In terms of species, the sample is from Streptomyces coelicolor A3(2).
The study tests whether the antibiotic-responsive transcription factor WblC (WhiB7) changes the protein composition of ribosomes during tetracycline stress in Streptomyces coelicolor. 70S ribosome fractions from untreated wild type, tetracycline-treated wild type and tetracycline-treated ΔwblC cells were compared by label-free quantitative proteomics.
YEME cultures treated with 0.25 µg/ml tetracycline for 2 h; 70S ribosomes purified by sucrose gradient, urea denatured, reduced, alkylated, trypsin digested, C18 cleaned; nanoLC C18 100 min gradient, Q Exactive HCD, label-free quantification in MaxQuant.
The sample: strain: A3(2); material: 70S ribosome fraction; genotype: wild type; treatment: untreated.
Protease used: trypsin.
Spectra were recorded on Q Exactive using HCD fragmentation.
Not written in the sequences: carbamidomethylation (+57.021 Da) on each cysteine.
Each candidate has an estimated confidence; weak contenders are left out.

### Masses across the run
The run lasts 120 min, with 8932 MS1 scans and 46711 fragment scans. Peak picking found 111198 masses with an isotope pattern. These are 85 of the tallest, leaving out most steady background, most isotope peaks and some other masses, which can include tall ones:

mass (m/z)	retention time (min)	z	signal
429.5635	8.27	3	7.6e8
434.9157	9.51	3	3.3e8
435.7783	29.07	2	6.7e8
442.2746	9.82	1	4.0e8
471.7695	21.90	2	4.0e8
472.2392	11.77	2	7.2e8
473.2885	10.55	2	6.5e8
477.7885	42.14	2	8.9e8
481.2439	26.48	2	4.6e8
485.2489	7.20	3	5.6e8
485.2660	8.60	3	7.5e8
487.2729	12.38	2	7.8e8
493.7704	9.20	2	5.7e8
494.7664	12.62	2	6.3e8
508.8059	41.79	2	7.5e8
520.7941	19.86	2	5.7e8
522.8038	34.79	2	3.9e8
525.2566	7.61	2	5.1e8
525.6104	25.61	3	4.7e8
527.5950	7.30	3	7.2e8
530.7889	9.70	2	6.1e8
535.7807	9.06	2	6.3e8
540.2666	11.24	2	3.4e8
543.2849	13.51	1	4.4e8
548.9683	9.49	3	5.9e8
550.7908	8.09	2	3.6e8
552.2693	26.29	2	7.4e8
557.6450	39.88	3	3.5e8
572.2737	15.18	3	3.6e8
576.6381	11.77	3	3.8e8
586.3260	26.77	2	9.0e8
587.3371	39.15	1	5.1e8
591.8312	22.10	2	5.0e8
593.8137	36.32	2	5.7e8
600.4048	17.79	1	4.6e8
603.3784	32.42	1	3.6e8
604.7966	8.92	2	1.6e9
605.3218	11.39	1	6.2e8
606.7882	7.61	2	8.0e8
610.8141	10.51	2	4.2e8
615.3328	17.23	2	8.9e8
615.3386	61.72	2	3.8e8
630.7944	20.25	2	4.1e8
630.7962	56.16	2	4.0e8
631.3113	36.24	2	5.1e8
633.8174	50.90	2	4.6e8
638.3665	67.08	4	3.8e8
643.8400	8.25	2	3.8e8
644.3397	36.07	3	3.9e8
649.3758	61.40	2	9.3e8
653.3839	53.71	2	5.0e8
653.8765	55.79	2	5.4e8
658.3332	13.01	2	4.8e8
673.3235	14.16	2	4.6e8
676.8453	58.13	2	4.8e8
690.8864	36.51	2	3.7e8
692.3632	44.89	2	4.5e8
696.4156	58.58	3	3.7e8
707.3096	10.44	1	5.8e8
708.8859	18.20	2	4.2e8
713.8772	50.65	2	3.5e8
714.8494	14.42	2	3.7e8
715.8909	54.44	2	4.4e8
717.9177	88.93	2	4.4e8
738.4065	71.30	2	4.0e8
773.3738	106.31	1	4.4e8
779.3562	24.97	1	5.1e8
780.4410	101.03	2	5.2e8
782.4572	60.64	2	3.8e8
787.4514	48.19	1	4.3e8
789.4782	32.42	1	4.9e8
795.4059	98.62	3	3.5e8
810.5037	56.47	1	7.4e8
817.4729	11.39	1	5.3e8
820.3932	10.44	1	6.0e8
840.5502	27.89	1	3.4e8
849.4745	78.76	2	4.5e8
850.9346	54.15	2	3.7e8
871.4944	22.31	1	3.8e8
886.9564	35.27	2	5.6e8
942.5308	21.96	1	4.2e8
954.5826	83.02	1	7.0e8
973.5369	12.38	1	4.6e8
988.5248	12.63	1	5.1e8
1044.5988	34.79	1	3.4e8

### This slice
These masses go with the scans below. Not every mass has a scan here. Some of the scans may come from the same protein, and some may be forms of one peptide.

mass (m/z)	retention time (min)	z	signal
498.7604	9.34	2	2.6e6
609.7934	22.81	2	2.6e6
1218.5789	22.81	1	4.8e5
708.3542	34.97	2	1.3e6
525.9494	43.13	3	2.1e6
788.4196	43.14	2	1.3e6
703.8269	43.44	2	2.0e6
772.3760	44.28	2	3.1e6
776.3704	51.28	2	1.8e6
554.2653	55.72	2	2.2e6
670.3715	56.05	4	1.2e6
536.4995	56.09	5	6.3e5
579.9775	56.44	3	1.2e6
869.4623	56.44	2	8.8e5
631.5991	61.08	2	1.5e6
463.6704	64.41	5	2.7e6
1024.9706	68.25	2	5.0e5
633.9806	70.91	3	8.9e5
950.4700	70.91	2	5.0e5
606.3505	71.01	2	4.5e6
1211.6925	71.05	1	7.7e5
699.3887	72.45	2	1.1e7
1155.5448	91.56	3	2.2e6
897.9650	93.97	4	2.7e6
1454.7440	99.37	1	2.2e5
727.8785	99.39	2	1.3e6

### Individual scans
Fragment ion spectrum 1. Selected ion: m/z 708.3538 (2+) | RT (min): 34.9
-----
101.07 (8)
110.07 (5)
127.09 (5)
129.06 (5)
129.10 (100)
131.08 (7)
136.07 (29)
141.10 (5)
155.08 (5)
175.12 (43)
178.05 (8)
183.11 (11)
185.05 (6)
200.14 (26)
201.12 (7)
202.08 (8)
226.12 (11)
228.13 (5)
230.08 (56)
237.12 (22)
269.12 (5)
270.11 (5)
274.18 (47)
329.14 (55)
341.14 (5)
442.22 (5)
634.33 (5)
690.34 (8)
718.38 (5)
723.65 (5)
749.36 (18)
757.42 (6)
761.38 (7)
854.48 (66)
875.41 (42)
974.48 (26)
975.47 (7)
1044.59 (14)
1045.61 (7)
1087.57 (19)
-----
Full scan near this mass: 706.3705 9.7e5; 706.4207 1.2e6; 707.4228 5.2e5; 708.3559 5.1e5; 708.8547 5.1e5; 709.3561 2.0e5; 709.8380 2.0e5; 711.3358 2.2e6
Call: NDVLVNATAEDVR (0.99)
Assigned peaks:
y1	175.12
a2	202.08
b2	230.08
y2	274.18
b3	329.14
b4	442.22
y6	690.34
y7	761.38
y8	875.41
y9	974.48
y10	1087.57

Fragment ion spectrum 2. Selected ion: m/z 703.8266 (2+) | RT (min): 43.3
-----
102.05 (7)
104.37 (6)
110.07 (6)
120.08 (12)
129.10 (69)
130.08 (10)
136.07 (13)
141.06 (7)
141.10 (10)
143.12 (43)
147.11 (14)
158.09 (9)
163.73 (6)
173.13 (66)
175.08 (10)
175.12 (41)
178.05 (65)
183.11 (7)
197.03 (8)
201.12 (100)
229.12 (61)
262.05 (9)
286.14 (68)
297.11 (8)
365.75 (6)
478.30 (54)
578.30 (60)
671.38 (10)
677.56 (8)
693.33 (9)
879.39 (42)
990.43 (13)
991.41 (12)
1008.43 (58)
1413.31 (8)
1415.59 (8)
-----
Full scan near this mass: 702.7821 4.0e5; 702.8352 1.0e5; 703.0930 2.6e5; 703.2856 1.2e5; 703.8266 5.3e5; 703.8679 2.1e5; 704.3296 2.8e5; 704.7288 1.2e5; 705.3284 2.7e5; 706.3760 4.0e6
Call: DLGIEGEDGFAQR (0.99)
Assigned peaks:
Imm-E	102.05
Imm-F	120.08
y1-NH3	158.09
y1	175.12
a2	201.12
b2	229.12
b3	286.14
y5	578.30
y6	693.33
y8	879.39
y9-NH3	991.41
y9	1008.43

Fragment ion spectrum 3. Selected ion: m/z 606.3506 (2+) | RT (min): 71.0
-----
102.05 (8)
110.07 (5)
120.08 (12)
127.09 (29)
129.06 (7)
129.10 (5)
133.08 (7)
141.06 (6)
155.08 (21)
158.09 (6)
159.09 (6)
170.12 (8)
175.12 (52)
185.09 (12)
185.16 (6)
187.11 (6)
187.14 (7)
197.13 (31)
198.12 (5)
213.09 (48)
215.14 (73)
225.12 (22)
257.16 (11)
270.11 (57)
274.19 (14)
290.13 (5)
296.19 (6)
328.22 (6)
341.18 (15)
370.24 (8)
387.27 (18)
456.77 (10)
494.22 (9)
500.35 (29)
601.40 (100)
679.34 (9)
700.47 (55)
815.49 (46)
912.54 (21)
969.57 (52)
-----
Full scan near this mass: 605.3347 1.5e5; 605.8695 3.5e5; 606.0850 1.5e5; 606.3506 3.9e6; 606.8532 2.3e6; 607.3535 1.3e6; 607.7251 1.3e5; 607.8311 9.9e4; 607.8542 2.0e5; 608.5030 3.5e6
Call: ELGPDVTLLVR (0.99)
Assigned peaks:
a1	102.05
internal GP-CO	127.09
internal GP	155.08
y1-NH3	158.09
y1	175.12
internal PD-CO	185.09
internal PD	213.09
a2	215.14
b2-H2O	225.12
y2-NH3	257.16
internal GPD	270.11
y2	274.19
internal TLL	328.22
y3-NH3	370.24
y3	387.27
y8++	456.77
b5-H2O	494.22
y4	500.35
y5	601.40
y6	700.47
y7	815.49
y8	912.54
y9	969.57

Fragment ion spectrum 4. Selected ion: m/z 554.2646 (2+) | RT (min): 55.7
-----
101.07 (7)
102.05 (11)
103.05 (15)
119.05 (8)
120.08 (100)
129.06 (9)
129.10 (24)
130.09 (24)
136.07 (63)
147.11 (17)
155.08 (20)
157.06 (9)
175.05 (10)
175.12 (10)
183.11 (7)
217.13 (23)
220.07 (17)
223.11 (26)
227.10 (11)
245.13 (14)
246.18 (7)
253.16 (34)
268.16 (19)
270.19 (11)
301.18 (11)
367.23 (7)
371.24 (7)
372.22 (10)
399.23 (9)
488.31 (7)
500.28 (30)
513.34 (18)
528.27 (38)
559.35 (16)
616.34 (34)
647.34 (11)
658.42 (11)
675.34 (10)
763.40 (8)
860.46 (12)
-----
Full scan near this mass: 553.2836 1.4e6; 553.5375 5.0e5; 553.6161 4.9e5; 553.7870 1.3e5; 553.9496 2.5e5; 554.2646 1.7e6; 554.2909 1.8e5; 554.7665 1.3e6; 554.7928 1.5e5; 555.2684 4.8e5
Call: CSPFPFAGPK (0.99)
Assigned peaks:
Imm-F	120.08
y1-H2O	129.10
y1-NH3	130.09
y1	147.11
a2	220.07
y3	301.18
y4	372.22
y6	616.34
y7	763.40
y8	860.46

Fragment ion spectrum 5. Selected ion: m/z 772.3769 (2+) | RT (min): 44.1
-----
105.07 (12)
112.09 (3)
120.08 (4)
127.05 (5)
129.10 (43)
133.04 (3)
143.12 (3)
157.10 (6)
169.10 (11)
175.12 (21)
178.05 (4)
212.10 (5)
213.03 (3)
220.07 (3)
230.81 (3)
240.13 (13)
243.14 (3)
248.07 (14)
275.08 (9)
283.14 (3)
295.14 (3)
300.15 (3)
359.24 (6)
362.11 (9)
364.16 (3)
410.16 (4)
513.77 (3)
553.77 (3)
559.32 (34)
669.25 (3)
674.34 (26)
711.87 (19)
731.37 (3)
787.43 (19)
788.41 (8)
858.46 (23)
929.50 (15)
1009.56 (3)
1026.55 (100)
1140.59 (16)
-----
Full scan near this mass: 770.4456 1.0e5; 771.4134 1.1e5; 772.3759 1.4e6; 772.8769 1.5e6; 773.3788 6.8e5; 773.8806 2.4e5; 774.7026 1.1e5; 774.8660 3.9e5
Call: GVSCNPAAIDAELAR (0.99)
Assigned peaks:
Imm-R-NH3	112.09
a2	129.10
Imm-C(cam)	133.04
b2	157.10
internal PA	169.10
y1	175.12
internal NP	212.10
internal SC-CO	220.07
internal PAA	240.13
internal SC	248.07
internal CN	275.08
internal NPA	283.14
internal AID	300.15
y3	359.24
internal SCN	362.11
y10++	513.77
y5	559.32
y6	674.34
y7	787.43
y8	858.46
y9	929.50
y10	1026.55
y11	1140.59

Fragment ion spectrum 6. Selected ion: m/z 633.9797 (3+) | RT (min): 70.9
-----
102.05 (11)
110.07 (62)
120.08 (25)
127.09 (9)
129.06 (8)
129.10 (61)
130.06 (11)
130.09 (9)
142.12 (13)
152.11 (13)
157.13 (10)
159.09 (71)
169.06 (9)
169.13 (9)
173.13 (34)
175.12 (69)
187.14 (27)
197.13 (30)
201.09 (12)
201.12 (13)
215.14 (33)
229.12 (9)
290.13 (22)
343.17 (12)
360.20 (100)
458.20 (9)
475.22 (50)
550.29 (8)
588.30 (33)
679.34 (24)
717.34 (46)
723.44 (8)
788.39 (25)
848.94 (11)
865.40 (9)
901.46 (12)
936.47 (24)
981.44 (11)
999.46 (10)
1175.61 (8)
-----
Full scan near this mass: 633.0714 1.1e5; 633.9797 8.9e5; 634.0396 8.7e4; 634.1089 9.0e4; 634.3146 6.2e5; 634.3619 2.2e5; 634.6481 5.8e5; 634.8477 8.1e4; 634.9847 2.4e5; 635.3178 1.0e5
Call: LTWMGHSSVLAEIDGQR (0.99)
Assigned peaks:
Imm-E	102.05
Imm-H	110.07
Imm-W	159.09
y1	175.12
a2	187.14
b2-H2O	197.13
internal AE	201.09
internal ID-CO	201.12
b2	215.14
internal ID	229.12
y3-NH3	343.17
y3	360.20
y4-NH3	458.20
y4	475.22
y5	588.30
y6	717.34
y7	788.39
y8	901.46
b9-H2O	981.44
b9	999.46

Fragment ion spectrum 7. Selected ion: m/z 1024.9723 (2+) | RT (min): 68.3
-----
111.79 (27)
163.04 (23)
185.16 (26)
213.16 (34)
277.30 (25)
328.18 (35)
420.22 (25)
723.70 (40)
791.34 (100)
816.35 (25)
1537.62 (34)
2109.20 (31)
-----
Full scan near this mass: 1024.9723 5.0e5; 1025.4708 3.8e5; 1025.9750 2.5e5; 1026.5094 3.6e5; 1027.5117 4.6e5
Call: VLDALQTDELCPCNWSK (0.90)
Assigned peaks:
a2	185.16
b2	213.16
b3	328.18
y3	420.22
y6	791.34
y12	1537.62

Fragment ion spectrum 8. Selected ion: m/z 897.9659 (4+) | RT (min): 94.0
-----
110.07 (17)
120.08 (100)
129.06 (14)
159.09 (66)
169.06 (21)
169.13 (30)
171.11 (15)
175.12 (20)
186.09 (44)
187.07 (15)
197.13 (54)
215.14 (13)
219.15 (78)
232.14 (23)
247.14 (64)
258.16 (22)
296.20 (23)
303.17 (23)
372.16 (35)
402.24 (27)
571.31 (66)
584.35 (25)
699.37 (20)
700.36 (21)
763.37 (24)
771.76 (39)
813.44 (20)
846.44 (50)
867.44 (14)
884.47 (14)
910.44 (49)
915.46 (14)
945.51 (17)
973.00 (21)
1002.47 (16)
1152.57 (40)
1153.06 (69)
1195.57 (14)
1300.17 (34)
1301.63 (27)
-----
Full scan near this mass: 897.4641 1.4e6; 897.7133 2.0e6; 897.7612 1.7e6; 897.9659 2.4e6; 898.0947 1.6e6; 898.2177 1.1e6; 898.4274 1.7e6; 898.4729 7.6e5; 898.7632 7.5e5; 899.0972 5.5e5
Call: VFLGEESLLPVVPFDDRSHAPTPAQALEPVERA as its M+2 isotope (0.90)
Assigned peaks:
Imm-H	110.07
Imm-F	120.08
a2	219.15
b2	247.14
internal PVV	296.20
y5	571.31
y6	700.36
y7	813.44
y8-NH3	867.44
y8	884.47
y17++	915.46
y18++	973.00
y21++	1152.57
y21++ M+1	1153.06
y24++	1300.17

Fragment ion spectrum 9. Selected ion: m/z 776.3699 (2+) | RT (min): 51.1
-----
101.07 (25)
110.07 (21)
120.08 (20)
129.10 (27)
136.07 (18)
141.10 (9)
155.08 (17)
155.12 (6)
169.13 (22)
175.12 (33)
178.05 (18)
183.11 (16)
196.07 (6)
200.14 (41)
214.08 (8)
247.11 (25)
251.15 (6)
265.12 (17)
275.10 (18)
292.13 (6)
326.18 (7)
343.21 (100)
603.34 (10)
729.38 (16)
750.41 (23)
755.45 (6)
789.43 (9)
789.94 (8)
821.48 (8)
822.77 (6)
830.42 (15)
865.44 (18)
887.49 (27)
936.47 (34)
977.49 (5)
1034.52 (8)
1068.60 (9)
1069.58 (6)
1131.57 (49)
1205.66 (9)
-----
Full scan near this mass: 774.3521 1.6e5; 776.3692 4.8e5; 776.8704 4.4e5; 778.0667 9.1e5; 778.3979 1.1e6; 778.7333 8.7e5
Call: EYQPGFTSALDPAR (0.99)
Assigned peaks:
Imm-Q	101.07
Imm-F	120.08
Imm-Y	136.07
internal PG	155.08
y1	175.12
a2	265.12
b2-H2O	275.10
internal YQ	292.13
y3-NH3	326.18
y3	343.21
y7	729.38
y8	830.42
y9	977.49
y10	1034.52
y11	1131.57

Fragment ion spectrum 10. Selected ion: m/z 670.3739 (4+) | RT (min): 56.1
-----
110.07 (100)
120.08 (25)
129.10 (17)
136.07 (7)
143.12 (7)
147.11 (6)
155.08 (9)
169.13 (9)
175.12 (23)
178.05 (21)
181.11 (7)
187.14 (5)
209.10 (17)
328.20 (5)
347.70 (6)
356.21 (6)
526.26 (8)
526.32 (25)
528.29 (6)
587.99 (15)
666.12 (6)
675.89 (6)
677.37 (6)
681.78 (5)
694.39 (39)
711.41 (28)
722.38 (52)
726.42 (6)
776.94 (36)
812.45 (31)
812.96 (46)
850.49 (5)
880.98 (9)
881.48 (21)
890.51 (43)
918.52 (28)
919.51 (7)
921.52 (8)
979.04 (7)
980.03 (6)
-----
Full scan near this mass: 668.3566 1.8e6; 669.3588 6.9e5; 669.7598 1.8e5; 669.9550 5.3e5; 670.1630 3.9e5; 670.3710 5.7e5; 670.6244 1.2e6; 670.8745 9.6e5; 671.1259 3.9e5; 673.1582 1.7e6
Call: RSPQGPVPVHATTLADLARPPATGLR (0.90)
Assigned peaks:
Imm-H	110.07
internal GP	155.08
y1	175.12
internal HA-CO	181.11
internal HA	209.10
y3-NH3	328.20
y7-NH3++	347.70
y7++	356.21
y10++	526.32
b10++	528.29
precursor-NH3++++	666.12
y13++	675.89
y7-NH3	694.39
y7	711.41
b7	722.38
y14++	726.42
y15++	776.94
y16++	812.45
y16++ M+1	812.96
y8-NH3	850.49
y17++	880.98
b9	918.52
y9-NH3	921.52
y19++	979.04

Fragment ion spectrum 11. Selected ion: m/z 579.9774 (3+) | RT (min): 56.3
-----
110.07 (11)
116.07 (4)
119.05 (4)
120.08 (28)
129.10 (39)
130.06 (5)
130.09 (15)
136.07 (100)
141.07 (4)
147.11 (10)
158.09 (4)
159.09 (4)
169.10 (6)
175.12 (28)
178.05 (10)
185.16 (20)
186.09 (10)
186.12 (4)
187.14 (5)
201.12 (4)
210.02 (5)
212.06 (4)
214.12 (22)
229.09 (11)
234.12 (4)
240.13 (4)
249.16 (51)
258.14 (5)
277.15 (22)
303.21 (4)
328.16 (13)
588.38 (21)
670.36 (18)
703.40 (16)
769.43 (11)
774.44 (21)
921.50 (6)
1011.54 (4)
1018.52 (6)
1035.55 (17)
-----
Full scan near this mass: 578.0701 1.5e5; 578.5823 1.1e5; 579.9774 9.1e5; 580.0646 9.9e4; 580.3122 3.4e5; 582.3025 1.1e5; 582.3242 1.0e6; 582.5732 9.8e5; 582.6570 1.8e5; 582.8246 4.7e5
Call: YLVNNVNFADSVVKR (0.90)
Assigned peaks:
Imm-F	120.08
Imm-Y	136.07
y1-NH3	158.09
y1	175.12
internal VN-CO	186.12
internal VN	214.12
internal NN	229.09
a2	249.16
b2	277.15
y2	303.21
internal VNN	328.16
y5	588.38
y6	703.40
y7	774.44
y8	921.50
y9-NH3	1018.52
y9	1035.55

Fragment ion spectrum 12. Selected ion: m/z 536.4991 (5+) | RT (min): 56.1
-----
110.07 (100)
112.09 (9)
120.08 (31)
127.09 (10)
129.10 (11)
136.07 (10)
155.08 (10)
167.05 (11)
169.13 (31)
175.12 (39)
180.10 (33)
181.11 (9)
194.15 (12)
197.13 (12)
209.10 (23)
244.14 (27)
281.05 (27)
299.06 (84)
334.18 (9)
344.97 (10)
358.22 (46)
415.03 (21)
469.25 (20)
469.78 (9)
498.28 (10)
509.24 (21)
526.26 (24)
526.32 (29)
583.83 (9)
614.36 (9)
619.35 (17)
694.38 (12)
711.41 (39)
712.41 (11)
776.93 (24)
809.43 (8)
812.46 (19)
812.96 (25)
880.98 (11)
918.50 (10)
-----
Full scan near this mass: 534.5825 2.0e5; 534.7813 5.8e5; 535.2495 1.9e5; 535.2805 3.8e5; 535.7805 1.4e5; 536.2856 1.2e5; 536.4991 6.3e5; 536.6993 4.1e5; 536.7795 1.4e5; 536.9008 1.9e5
The same neutral mass as scan 10, in a different charge state and at about the same time. Shared peaks include that scan's y1, y7, y10++, y15++, y16++ and y17++.
Call: RSPQGPVPVHATTLADLARPPATGLR (0.90)
Assigned peaks:
Imm-H	110.07
Imm-R-NH3	112.09
internal GP-CO	127.09
internal GP	155.08
internal PV-CO	169.13
y1	175.12
internal HA-CO	181.11
internal PV	197.13
internal HA	209.10
b2	244.14
internal PVH	334.18
b4	469.25
y9++	469.78
b5-NH3	509.24
y10++	526.32
y11++	583.83
y6	614.36
y12++	619.35
y7-NH3	694.38
y7	711.41
y15++	776.93
y16++	812.46
y16++ M+1	812.96
y17++	880.98

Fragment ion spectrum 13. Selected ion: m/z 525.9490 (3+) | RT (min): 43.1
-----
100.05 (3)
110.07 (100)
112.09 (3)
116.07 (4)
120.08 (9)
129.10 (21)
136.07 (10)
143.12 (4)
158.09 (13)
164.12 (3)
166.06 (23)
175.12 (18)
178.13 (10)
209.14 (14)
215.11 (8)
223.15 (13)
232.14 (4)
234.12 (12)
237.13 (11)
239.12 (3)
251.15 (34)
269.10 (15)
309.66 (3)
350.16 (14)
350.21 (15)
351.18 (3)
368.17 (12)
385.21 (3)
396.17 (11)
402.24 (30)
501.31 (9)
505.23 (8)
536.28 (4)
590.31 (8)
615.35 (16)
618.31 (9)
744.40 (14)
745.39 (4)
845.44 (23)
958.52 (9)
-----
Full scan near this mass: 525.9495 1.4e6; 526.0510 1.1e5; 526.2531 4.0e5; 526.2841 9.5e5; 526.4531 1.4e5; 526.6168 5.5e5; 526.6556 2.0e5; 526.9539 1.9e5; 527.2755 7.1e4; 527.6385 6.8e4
Call: IHVMHLTENVGLGR (0.99)
Assigned peaks:
Imm-H	110.07
Imm-R-NH3	112.09
y1-NH3	158.09
y1	175.12
internal HV-CO	209.14
y2-NH3	215.11
a2	223.15
y2	232.14
internal HV	237.13
b2	251.15
internal MH	269.10
b5++	309.66
b3	350.21
internal HVM	368.17
y4-NH3	385.21
y4	402.24
y5	501.31
internal HVMH	505.23
y6	615.35
b5	618.31
y7	744.40
y8	845.44
y9	958.52

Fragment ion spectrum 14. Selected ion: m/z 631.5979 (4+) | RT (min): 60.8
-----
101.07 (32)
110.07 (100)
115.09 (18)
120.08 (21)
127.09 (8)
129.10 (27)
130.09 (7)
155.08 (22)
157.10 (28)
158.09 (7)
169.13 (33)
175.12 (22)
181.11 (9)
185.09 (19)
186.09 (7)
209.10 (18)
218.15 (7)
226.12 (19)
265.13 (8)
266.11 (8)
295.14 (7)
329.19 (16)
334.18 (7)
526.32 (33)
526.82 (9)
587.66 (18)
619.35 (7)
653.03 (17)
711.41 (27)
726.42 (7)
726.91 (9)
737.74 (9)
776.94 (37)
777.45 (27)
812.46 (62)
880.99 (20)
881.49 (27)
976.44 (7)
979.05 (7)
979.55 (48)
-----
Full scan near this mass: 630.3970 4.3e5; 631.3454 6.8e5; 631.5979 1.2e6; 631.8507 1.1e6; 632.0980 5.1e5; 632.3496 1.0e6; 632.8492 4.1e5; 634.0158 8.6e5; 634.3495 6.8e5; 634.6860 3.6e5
Call: SPQGPVPVHATTLADLARPPATGLR as its M+1 isotope (0.90)
Assigned peaks:
Imm-Q	101.07
Imm-H	110.07
internal GP-CO	127.09
internal GP	155.08
a2	157.10
y1-NH3	158.09
y1	175.12
internal HA-CO	181.11
b2	185.09
internal QG	186.09
internal HA	209.10
internal PQ	226.12
b3-H2O	295.14
internal PVH	334.18
y10++	526.32
y17+++	587.66
y12++	619.35
y19+++	653.03
y7	711.41
y14++	726.42
y14++ M+1	726.91
y15++	776.94
y16++	812.46
y17++	880.99
y17++ M+1	881.49
y19++	979.05
y19++ M+1	979.55

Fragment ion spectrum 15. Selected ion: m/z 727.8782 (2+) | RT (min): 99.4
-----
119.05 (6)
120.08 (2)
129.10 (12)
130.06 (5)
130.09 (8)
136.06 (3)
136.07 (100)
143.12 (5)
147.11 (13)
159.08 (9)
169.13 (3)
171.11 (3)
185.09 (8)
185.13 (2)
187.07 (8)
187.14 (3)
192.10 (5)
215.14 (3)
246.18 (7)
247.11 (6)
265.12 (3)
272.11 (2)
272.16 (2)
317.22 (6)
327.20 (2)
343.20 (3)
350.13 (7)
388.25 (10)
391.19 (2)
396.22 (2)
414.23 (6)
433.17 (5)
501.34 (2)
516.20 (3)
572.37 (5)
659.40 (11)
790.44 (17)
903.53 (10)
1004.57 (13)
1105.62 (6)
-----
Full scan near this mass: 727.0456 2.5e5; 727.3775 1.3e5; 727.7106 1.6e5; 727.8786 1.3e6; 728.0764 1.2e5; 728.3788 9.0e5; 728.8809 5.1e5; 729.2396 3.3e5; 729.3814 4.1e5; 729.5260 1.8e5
Call: DAYTTLMSALAAVK (0.99)
Assigned peaks:
y1-H2O	129.10
y1-NH3	130.09
Imm-Y	136.07
internal AV-CO	143.12
y1	147.11
a2	159.08
internal AV	171.11
internal AL	185.13
b2	187.07
internal TL-CO	187.14
internal TL	215.14
y2	246.18
internal YT-H2O	247.11
internal YT	265.12
internal SAL	272.16
y3	317.22
internal ALAA	327.20
internal SALA	343.20
b3	350.13
y4	388.25
b4-H2O	433.17
y5	501.34
y6	572.37
y7	659.40
y8	790.44
y9	903.53
y10	1004.57
y11	1105.62

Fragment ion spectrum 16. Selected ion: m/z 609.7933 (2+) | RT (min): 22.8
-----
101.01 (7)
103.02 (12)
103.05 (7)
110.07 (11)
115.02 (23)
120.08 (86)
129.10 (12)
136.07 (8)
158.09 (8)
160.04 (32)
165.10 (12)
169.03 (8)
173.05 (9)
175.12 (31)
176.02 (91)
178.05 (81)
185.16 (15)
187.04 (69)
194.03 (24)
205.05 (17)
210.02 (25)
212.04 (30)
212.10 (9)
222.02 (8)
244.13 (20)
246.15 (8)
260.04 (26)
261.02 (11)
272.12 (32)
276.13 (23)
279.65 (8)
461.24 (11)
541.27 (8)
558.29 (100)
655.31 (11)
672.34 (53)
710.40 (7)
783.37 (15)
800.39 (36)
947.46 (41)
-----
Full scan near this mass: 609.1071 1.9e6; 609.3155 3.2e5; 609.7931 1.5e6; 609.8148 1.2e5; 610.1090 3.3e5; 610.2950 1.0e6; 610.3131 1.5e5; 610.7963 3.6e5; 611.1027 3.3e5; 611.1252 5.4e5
Call: DGVFQNPGGTAR (0.99)
Assigned peaks:
Imm-F	120.08
y1-NH3	158.09
b2	173.05
y1	175.12
internal NP	212.10
a3	244.13
y2	246.15
b3	272.12
internal FQ	276.13
y6++	279.65
y5	461.24
y6-NH3	541.27
y6	558.29
y7-NH3	655.31
y7	672.34
y8-NH3	783.37
y8	800.39
y9	947.46

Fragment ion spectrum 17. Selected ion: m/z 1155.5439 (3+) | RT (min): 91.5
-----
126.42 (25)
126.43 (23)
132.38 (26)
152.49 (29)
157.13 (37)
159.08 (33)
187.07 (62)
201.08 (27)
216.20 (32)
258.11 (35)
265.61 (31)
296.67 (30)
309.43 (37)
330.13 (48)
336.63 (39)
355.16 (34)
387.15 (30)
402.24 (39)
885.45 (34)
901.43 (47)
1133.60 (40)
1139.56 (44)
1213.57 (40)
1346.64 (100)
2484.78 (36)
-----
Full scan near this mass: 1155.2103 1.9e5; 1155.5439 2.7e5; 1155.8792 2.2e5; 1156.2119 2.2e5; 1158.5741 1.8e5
Call: DAAEEAGQPVAFPRPGEPFEPAGELPGEAWWR as its M+1 isotope (0.60)
Assigned peaks:
a2	159.08
b2	187.07
b3	258.11
internal AEE	330.13
internal EPAG	355.16
b4	387.15
y7	901.43
y20++	1139.56
y24++	1346.64

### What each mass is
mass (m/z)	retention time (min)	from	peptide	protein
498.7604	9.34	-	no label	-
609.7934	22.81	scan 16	DGVFQNPGGTAR	Metallo-beta-lactamase domain-containing protein (Q9X7X1)
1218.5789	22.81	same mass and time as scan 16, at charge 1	DGVFQNPGGTAR	Metallo-beta-lactamase domain-containing protein (Q9X7X1)
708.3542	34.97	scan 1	NDVLVNATAEDVR	Glycosyl transferase (Q9RDJ7)
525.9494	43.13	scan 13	IHVMHLTENVGLGR	Glycosyl transferase (Q9RDJ7)
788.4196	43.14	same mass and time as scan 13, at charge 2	IHVMHLTENVGLGR	Glycosyl transferase (Q9RDJ7)
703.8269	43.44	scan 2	DLGIEGEDGFAQR	ahpC
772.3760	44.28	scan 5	GVSCNPAAIDAELAR	Glycosyl transferase (Q9RDJ7)
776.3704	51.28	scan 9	EYQPGFTSALDPAR	Glycosyl transferase (Q9RDJ7)
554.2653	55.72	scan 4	CSPFPFAGPK	Metallo-beta-lactamase domain-containing protein (Q9X7X1)
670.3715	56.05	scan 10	RSPQGPVPVHATTLADLARPPATGLR	Metallo-beta-lactamase domain-containing protein (Q9X7X1)
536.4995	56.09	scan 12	RSPQGPVPVHATTLADLARPPATGLR	Metallo-beta-lactamase domain-containing protein (Q9X7X1)
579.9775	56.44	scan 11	YLVNNVNFADSVVKR	Glycosyl transferase (Q9RDJ7)
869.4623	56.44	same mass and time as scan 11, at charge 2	YLVNNVNFADSVVKR	Glycosyl transferase (Q9RDJ7)
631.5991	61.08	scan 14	SPQGPVPVHATTLADLARPPATGLR as its M+1 isotope	Metallo-beta-lactamase domain-containing protein (Q9X7X1)
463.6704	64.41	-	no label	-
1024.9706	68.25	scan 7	VLDALQTDELCPCNWSK	ahpC
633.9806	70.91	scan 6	LTWMGHSSVLAEIDGQR	Metallo-beta-lactamase domain-containing protein (Q9X7X1)
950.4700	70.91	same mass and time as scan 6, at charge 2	LTWMGHSSVLAEIDGQR	Metallo-beta-lactamase domain-containing protein (Q9X7X1)
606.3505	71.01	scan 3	ELGPDVTLLVR	Glycosyl transferase (Q9RDJ7)
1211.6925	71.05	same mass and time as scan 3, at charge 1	ELGPDVTLLVR	Glycosyl transferase (Q9RDJ7)
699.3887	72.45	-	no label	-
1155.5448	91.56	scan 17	DAAEEAGQPVAFPRPGEPFEPAGELPGEAWWR as its M+1 isotope (uncertain)	Metallo-beta-lactamase domain-containing protein (Q9X7X1), if the peptide is right
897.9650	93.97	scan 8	VFLGEESLLPVVPFDDRSHAPTPAQALEPVERA as its M+2 isotope	Glycosyl transferase (Q9RDJ7)
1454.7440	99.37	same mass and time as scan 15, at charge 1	DAYTTLMSALAAVK	Glycosyl transferase (Q9RDJ7)
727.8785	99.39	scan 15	DAYTTLMSALAAVK	Glycosyl transferase (Q9RDJ7)

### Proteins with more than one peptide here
- Scans 1, 3, 5, 8, 9, 11, 13 and 15: 8 peptides of Glycosyl transferase (SCO2589, Q9RDJ7). These scans cover residues 59-72, 312-325, 372-386, 428-442, 516-528, 551-564, 568-578 and 711-743 of its 743 residues.
- Scans 2 and 7: 2 peptides of Alkyl hydroperoxide reductase C (ahpC, Q9FBP5). These scans cover residues 111-123 and 154-170 of its 184 residues.
- Scans 4, 6, 10, 12, 14 and 16: 5 peptides of Metallo-beta-lactamase domain-containing protein (SCO6776, Q9X7X1). These scans cover residues 12-23, 46-88 and 99-108 of its 370 residues. Scan 17 may belong here too.